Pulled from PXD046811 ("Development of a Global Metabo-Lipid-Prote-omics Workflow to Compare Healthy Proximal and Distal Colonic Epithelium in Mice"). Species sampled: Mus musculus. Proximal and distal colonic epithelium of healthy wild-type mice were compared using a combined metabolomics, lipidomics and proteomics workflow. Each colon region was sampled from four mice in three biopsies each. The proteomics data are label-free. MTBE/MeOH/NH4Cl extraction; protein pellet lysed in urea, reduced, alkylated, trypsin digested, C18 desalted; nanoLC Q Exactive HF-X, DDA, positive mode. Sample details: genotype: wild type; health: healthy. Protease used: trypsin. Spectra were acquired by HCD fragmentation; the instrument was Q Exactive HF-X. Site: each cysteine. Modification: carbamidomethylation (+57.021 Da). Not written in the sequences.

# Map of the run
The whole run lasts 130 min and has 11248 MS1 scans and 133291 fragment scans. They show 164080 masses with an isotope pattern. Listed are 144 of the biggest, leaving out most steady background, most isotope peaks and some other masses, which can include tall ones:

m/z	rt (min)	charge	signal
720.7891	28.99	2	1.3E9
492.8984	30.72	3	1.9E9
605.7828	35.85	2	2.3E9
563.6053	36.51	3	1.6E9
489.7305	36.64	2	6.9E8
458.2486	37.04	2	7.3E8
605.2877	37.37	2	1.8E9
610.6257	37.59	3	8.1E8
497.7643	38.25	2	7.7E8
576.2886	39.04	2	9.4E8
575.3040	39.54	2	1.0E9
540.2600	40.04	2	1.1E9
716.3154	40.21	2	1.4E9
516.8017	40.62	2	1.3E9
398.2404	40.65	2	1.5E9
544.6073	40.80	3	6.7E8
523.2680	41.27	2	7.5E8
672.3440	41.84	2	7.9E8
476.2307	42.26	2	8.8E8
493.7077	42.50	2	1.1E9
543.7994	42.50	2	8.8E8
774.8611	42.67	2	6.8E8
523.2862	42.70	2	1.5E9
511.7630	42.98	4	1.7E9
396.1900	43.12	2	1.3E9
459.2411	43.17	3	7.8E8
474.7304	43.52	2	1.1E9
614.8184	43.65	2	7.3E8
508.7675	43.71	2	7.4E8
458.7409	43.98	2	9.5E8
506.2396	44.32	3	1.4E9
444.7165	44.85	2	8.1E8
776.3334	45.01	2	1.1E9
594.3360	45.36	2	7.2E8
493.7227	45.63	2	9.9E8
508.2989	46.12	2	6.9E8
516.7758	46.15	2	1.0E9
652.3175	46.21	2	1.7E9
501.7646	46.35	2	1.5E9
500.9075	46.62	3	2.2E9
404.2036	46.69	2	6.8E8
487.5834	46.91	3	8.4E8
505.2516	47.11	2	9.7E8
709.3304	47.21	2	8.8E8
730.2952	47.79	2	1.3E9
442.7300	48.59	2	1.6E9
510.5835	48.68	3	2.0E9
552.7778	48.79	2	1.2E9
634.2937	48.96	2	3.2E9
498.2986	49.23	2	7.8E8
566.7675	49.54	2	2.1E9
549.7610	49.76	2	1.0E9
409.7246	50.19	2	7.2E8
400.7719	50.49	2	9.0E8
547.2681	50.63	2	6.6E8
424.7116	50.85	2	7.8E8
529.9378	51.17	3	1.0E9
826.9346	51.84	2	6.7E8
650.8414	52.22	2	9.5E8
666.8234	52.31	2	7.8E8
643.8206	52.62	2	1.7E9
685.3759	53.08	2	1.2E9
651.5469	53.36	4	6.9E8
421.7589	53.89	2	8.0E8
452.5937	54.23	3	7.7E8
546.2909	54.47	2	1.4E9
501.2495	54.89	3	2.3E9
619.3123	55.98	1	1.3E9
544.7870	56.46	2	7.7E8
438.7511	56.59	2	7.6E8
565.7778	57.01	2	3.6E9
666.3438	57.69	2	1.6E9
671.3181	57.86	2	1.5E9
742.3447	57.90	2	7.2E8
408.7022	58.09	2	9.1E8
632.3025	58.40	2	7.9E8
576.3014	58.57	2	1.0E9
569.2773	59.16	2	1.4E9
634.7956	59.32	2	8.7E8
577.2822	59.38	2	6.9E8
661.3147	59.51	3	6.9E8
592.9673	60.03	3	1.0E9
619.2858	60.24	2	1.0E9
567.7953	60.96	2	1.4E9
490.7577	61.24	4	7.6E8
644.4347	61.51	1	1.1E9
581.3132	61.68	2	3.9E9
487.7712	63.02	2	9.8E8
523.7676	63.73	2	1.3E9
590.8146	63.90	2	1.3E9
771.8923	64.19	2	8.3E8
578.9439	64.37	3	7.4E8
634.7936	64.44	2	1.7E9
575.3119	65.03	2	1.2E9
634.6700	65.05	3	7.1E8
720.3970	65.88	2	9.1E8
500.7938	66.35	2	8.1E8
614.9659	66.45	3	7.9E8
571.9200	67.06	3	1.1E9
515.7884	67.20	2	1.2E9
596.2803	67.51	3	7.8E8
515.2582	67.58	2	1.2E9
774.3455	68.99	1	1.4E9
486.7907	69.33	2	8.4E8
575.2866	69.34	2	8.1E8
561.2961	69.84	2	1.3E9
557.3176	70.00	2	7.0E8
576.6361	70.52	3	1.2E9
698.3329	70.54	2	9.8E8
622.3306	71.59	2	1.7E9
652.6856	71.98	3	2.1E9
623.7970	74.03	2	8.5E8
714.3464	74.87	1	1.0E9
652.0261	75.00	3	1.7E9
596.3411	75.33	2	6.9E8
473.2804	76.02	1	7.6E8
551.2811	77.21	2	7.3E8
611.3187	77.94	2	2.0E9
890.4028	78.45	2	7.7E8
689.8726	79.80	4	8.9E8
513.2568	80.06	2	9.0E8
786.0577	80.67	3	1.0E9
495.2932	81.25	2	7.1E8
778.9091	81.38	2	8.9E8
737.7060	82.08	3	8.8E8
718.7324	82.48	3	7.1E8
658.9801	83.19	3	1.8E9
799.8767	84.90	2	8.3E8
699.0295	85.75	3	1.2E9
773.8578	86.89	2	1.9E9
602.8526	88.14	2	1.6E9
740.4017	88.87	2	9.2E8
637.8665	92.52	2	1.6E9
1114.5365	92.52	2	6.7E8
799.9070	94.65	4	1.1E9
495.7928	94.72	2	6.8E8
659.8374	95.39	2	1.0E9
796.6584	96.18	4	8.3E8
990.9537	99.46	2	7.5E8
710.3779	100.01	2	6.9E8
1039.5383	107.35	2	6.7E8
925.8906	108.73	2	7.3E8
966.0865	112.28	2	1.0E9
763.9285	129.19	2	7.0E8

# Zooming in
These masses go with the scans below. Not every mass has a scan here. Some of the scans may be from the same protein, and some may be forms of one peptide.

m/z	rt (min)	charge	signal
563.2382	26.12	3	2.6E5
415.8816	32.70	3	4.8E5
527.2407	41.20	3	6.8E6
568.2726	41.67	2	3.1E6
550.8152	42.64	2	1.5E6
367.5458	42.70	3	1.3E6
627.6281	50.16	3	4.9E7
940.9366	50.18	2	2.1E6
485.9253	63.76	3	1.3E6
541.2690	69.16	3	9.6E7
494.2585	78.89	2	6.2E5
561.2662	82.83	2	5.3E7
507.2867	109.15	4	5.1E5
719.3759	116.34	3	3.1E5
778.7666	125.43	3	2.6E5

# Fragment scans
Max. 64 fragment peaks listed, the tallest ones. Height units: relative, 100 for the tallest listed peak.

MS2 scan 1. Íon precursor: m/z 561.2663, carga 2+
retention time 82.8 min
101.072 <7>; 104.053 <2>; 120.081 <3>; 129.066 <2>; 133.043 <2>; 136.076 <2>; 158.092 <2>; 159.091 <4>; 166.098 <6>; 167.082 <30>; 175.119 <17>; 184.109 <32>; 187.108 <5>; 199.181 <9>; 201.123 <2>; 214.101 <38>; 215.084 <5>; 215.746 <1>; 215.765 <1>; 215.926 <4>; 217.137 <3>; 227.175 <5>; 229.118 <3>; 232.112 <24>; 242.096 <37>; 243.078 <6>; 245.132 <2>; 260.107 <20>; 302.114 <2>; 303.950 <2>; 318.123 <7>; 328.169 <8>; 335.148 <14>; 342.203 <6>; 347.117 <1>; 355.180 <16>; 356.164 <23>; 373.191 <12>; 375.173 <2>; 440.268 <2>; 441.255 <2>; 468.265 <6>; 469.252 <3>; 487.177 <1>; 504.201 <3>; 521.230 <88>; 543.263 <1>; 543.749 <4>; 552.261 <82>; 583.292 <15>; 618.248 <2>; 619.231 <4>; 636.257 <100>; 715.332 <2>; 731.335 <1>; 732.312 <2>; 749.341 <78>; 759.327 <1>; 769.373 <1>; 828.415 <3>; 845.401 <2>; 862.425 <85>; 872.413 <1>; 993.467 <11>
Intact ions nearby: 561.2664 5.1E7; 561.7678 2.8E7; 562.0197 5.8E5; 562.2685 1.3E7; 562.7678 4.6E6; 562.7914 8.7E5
Sequences that fit:
#1 QMLLDWCR: confident, 99%
What each peak is:
a1: 101.072
imm M: 104.053
imm C(cam): 133.043
y1-NH3: 158.092
imm W: 159.091
y1: 175.119
internal-LL-CO: 199.181
internal-LD-CO: 201.123
internal-ML-CO: 217.137
internal-LL: 227.175
internal-LD: 229.118
a2: 232.112
b2-H2O: 242.096
b2-NH3: 243.078
internal-ML: 245.132
b2: 260.107
internal-DW: 302.114
y2-NH3: 318.123
y2: 335.148
internal-LLD: 342.203
internal-WC: 347.117
b3-H2O: 355.180
b3-NH3: 356.164
b3: 373.191
y5^2+: 375.173
b4-H2O: 468.265
b4-NH3: 469.252
y3-NH3: 504.201
y3: 521.230
precursor-H2O^2+: 552.261
b5-H2O: 583.292
y4-H2O: 618.248
y4-NH3: 619.231
y4: 636.257
y5-H2O: 731.335
y5-NH3: 732.312
y5: 749.341
b6-H2O: 769.373
y6-NH3: 845.401
y6: 862.425
y7: 993.467

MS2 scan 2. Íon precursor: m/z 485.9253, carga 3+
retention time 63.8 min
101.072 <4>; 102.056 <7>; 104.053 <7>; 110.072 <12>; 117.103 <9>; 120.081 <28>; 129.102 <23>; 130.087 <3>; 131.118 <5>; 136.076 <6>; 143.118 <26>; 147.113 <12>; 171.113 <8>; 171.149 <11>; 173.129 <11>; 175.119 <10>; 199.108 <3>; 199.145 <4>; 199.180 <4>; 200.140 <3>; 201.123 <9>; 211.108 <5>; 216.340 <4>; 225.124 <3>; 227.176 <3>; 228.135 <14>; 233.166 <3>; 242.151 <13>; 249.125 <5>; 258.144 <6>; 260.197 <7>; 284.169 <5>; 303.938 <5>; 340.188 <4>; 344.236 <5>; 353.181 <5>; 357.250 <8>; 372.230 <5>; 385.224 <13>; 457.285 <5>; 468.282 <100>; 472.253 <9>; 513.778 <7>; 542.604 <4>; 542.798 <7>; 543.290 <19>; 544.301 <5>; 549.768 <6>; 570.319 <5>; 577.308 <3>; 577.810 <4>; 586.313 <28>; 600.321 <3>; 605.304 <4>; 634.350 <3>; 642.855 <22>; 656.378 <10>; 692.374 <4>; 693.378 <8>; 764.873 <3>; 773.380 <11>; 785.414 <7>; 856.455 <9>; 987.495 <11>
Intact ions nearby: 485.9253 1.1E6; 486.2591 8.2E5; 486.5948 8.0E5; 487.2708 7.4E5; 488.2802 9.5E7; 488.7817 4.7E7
Sequences that fit:
#1 VQLQMAELATSHK: confident, 99%
What each peak is:
imm Q: 101.072
imm E: 102.056
imm M: 104.053
imm H: 110.072
y1-H2O: 129.102
y1-NH3: 130.087
y1: 147.113
a2: 200.140
b2-NH3: 211.108
b2: 228.135
y2: 284.169
y4: 472.253
y5: 543.290
y10-NH3^2+: 549.768
b5: 600.321
y6: 656.378
y7: 785.414
y8: 856.455
y9: 987.495

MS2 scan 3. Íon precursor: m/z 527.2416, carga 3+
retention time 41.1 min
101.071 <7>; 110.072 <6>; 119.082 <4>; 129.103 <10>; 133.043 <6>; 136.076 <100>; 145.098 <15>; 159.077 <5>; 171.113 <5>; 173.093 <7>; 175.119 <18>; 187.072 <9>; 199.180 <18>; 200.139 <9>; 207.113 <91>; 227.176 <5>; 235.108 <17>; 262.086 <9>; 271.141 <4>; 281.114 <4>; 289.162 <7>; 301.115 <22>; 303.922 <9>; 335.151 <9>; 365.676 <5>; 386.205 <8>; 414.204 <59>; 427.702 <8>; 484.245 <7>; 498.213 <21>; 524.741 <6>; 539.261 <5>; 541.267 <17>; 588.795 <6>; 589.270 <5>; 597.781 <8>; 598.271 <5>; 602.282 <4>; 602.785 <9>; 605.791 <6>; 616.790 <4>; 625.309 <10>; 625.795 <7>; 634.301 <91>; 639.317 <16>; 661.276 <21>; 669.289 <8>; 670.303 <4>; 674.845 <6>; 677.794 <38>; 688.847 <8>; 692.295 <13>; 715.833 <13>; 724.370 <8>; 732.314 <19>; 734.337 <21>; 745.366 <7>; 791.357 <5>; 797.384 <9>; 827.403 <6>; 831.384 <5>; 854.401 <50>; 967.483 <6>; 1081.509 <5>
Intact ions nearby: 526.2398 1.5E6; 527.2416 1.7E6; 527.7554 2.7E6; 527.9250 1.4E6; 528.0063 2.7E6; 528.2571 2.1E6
Sequences that fit: no confident match

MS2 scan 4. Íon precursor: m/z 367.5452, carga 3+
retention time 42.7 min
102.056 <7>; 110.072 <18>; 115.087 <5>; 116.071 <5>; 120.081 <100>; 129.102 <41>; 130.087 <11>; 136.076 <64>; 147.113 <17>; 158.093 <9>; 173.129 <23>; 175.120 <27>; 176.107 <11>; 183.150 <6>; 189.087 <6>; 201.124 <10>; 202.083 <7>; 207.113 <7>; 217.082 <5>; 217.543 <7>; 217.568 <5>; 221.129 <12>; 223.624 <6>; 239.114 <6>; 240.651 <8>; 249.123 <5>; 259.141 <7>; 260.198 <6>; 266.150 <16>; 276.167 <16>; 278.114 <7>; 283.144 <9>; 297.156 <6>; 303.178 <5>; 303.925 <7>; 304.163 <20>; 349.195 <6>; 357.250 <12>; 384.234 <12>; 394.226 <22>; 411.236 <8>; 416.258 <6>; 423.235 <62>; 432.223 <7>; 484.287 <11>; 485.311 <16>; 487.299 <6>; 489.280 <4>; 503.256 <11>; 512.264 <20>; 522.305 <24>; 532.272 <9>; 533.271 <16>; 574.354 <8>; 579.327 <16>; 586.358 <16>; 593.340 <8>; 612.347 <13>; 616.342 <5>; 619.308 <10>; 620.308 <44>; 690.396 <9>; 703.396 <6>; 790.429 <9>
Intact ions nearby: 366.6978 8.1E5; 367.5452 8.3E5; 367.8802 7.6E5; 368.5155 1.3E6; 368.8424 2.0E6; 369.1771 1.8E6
Sequences that fit:
#1 NAKPPAVFTR: confident, 99%
What each peak is:
imm F: 120.081
a2: 158.093
y1: 175.120
y2-NH3: 259.141
internal-PPA: 266.150
y2: 276.167
b3-NH3: 297.156
y7^2+: 394.226
b4: 411.236
y3: 423.235
y4: 522.305
b6: 579.327
y5: 593.340
y6: 690.396

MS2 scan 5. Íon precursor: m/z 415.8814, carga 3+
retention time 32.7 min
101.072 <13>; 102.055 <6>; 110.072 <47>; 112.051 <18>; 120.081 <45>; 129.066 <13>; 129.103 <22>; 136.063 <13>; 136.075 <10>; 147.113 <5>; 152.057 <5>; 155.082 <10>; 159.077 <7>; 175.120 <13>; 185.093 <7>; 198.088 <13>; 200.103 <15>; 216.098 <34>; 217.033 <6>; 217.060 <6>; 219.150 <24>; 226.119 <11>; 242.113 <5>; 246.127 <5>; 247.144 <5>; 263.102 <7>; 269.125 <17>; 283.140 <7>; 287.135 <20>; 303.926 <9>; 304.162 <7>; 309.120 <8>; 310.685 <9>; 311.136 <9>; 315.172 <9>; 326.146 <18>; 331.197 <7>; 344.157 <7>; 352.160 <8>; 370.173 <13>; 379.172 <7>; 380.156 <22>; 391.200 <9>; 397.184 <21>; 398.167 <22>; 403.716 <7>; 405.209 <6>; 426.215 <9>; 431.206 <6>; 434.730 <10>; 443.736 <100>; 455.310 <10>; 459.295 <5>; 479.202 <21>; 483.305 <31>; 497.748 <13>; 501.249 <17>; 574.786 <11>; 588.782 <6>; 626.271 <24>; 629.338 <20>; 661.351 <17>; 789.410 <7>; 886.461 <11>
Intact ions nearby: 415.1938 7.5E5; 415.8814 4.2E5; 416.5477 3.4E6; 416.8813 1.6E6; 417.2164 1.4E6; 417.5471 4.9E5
Sequences that fit:
#1 RVGVAHFGSCR: fairly confident, 90%
What each peak is:
imm H: 110.072
imm F: 120.081
y1: 175.120
b6^2+: 310.685
a5: 455.310
y4: 479.202
b5: 483.305
y5: 626.271
Likely co-fragmented peptide: VFDPQSDKPSK (3+, m/z 416.55): y1 147.113, b2 247.144, y3 331.197, y4 459.295, y6 661.351, y7 789.410, y8 886.461

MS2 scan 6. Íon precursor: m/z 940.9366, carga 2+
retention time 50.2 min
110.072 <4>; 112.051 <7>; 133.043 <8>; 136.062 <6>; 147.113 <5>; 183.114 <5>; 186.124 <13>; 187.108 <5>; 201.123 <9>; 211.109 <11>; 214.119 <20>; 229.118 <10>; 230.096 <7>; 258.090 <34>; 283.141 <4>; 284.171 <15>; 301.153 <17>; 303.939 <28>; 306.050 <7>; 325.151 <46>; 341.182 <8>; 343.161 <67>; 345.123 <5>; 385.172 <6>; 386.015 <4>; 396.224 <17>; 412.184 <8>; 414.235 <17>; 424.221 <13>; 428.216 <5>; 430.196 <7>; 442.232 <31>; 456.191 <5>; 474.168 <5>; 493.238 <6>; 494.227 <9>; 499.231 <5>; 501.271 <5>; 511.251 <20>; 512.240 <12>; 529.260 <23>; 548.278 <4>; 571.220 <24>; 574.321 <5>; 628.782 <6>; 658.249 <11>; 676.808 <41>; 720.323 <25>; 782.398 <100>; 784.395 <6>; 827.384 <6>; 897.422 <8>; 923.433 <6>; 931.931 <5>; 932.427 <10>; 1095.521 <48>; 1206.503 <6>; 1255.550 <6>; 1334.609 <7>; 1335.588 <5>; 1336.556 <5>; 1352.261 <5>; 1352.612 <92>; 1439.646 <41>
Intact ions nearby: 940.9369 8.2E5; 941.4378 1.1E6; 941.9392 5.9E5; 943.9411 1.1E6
Sequences that fit:
#1 EVNVSPCPTDPCQLHK: confident, 99%
What each peak is:
imm H: 110.072
imm C(cam): 133.043
y1: 147.113
internal-VN-CO: 186.124
internal-VS: 187.108
a2: 201.123
b2-H2O: 211.109
internal-VN: 214.119
b2: 229.118
internal-PC-CO: 230.096
internal-PC: 258.090
internal-NVS-H2O: 283.141
y2: 284.171
internal-NVS: 301.153
b3-H2O: 325.151
b3: 343.161
internal-SPC: 345.123
a4: 414.235
b4-H2O: 424.221
b4: 442.232
internal-PCPT: 456.191
internal-CPTD: 474.168
internal-PCQL: 499.231
a5: 501.271
b5-H2O: 511.251
b5-NH3: 512.240
b5: 529.260
internal-PCPTD: 571.220
y11^2+: 676.808
y12^2+: 720.323
y6: 782.398
y7: 897.422
precursor-H2O^2+: 931.931
precursor-NH3^2+: 932.427
y9: 1095.521
y10: 1255.550
y11-H2O: 1334.609
y11-NH3: 1335.588
y11: 1352.612
y12: 1439.646

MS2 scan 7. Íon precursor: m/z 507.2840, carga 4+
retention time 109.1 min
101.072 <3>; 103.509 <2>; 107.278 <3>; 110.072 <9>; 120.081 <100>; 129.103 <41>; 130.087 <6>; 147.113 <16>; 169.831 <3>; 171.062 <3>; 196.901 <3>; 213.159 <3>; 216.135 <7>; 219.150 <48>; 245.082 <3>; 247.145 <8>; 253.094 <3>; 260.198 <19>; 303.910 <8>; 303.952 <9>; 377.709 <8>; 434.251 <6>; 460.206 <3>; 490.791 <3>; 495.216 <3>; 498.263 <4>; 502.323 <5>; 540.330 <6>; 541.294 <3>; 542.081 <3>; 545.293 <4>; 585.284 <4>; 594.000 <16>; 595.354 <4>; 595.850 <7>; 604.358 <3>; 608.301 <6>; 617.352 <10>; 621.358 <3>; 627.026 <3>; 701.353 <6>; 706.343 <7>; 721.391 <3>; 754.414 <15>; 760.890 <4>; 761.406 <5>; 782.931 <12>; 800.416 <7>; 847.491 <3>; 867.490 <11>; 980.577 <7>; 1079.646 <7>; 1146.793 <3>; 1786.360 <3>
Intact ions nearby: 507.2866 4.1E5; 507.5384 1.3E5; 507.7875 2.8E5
Sequences that fit:
#1 FVSKDELQVLLHDLELK: fairly confident, 90%
What each peak is:
imm Q: 101.072
imm H: 110.072
imm F: 120.081
y1-H2O: 129.103
y1-NH3: 130.087
y1: 147.113
internal-VL: 213.159
internal-SK: 216.135
a2: 219.150
b2: 247.145
internal-HD: 253.094
y2: 260.198
y6^2+: 377.709
y7^2+: 434.251
internal-SKDE: 460.206
y8^2+: 490.791
y4: 502.323
y9^2+: 540.330
y15^3+: 594.000
y10-H2O^2+: 595.354
y10-NH3^2+: 595.850
y10^2+: 604.358
y5: 617.352
y16^3+: 627.026
b6: 706.343
y6: 754.414
y13^2+: 782.931
y7: 867.490
y8: 980.577
y9: 1079.646

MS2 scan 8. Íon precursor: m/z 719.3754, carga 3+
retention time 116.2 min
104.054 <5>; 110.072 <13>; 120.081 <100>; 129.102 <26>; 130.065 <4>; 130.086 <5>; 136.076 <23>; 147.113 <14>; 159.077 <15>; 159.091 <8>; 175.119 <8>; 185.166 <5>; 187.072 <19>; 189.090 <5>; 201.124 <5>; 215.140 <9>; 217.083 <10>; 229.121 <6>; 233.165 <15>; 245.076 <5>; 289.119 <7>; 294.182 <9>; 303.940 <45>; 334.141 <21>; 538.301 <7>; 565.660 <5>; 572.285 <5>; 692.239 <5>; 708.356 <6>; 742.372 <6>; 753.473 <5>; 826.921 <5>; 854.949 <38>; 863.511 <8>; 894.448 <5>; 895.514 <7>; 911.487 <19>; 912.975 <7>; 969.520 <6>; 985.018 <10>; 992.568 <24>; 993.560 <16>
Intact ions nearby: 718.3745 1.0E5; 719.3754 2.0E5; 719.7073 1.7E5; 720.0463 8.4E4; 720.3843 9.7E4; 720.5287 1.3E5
Sequences that fit:
#1 DAFLGGCSLNKPPFLMLFK via the M+1 peak: fairly confident, 90%
What each peak is:
imm M: 104.054
imm F: 120.081
y1-H2O: 129.102
y1-NH3: 130.086
y1: 147.113
a2: 159.077
b2: 187.072
internal-SL: 201.124
y2: 294.182
b3: 334.141
y4: 538.301
y15^2+: 854.949
y7: 895.514
y16^2+: 911.487
y17^2+: 985.018
y8: 992.568

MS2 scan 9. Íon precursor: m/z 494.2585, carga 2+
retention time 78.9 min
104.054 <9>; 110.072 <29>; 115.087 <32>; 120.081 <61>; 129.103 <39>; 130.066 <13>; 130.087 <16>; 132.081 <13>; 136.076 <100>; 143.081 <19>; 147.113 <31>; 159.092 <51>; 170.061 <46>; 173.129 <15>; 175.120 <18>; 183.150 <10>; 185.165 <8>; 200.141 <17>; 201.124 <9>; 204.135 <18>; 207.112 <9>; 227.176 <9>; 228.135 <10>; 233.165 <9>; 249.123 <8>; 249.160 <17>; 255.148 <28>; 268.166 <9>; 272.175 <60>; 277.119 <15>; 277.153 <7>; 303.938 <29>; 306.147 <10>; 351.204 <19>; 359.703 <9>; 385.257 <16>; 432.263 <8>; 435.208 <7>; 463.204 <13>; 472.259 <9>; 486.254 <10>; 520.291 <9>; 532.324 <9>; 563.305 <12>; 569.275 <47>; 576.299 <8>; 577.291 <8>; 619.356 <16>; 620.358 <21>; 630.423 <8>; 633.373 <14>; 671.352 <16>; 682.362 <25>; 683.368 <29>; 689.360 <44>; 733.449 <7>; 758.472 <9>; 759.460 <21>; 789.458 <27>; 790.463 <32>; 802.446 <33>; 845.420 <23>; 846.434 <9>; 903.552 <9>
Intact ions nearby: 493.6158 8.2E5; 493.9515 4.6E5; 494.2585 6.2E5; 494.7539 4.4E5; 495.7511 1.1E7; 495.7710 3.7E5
Sequences that fit:
#1 AAYLSMFGK: fairly confident, 90%
What each peak is:
imm M: 104.054
a2: 115.087
imm F: 120.081
y1-H2O: 129.103
y1-NH3: 130.087
imm Y: 136.076
b2: 143.081
y1: 147.113
y2: 204.135
b3: 306.147
y3: 351.204
y5: 569.275
y6: 682.362
y7: 845.420

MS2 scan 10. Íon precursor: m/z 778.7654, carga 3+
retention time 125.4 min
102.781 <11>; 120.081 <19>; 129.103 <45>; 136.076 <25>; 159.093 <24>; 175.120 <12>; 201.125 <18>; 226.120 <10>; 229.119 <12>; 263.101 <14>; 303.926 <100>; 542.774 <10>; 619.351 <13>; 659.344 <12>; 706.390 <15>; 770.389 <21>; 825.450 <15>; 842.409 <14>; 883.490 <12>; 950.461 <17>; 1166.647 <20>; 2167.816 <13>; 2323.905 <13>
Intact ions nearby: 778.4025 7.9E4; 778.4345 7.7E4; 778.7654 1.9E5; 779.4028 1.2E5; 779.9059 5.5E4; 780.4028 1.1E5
Sequences that fit: unknown

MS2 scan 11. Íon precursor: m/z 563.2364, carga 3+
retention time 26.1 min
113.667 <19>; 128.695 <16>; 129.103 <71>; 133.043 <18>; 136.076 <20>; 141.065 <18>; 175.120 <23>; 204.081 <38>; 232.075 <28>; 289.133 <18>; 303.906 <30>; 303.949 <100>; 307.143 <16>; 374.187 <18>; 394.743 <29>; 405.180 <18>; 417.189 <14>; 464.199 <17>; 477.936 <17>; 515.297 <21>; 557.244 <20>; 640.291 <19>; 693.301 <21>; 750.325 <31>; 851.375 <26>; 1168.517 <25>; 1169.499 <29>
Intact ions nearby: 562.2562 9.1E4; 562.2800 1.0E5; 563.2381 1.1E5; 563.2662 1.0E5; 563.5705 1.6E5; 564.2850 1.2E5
Sequences that fit:
#1 CACKPGYTGTQCER: confident, 99%
What each peak is:
a1: 133.043
imm Y: 136.076
y1: 175.120
a2: 204.081
b2: 232.075
internal-CK: 289.133
y7-H2O^2+: 417.189
y3: 464.199
precursor-H2O^3+: 557.244
y11-NH3^2+: 640.291
y5: 693.301
y6: 750.325
y7: 851.375
y10: 1168.517

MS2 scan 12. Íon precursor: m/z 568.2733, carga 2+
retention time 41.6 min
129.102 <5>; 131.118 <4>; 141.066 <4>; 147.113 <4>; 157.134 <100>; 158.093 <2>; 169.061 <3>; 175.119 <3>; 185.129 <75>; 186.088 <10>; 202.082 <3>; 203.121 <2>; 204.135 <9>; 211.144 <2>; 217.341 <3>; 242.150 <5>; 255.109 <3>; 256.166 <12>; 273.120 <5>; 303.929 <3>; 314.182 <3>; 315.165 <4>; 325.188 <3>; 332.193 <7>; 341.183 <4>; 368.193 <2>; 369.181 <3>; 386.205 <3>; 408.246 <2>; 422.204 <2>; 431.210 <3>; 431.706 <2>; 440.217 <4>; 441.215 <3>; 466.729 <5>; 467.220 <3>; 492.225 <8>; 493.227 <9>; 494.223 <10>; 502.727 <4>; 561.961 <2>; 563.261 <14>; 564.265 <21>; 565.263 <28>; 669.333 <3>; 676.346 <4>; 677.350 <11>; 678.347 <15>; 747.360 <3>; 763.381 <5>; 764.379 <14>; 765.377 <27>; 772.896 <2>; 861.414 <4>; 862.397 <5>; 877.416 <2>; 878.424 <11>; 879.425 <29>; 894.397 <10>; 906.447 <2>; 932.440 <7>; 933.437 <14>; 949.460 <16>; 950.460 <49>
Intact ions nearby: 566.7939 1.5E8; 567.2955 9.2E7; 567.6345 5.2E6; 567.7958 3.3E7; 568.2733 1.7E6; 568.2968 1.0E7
Sequences that fit:
#1 IQEAEENFR: fairly confident, 90%
What each peak is:
y1-NH3: 158.093
y1: 175.119
b2: 242.150
y8-H2O^2+: 502.727
y4: 565.263
y7: 894.397

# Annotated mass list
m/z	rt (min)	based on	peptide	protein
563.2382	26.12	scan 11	CACKPGYTGTQCER	Lama3
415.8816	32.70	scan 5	RVGVAHFGSCR	Llgl2
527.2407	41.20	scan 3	unlabelled	-
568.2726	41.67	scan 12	IQEAEENFR	Ttc39a
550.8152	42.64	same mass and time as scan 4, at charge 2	NAKPPAVFTR	Cma1
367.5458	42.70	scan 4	NAKPPAVFTR	Cma1
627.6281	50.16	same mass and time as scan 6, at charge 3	EVNVSPCPTDPCQLHK	Npc2
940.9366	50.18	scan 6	EVNVSPCPTDPCQLHK	Npc2
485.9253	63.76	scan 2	VQLQMAELATSHK	Rabep2
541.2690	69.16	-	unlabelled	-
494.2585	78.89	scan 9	AAYLSMFGK	Ttc39a
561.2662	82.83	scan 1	QMLLDWCR	Smtn
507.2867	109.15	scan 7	FVSKDELQVLLHDLELK	Sun1
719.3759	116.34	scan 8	DAFLGGCSLNKPPFLMLFK via the M+1 peak	Lama3
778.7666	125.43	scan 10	unlabelled	-

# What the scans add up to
- Scans 8 and 11: 2 peptides of Laminin subunit alpha-3 (Lama3, Q61789). These scans cover residues 1752-1765 and 2917-2935 of its 3330 residues.
- Scans 9 and 12: 2 peptides of Tetratricopeptide repeat protein 39A (Ttc39a, A2ACP1). These scans cover residues 360-368 and 486-494 of its 578 residues.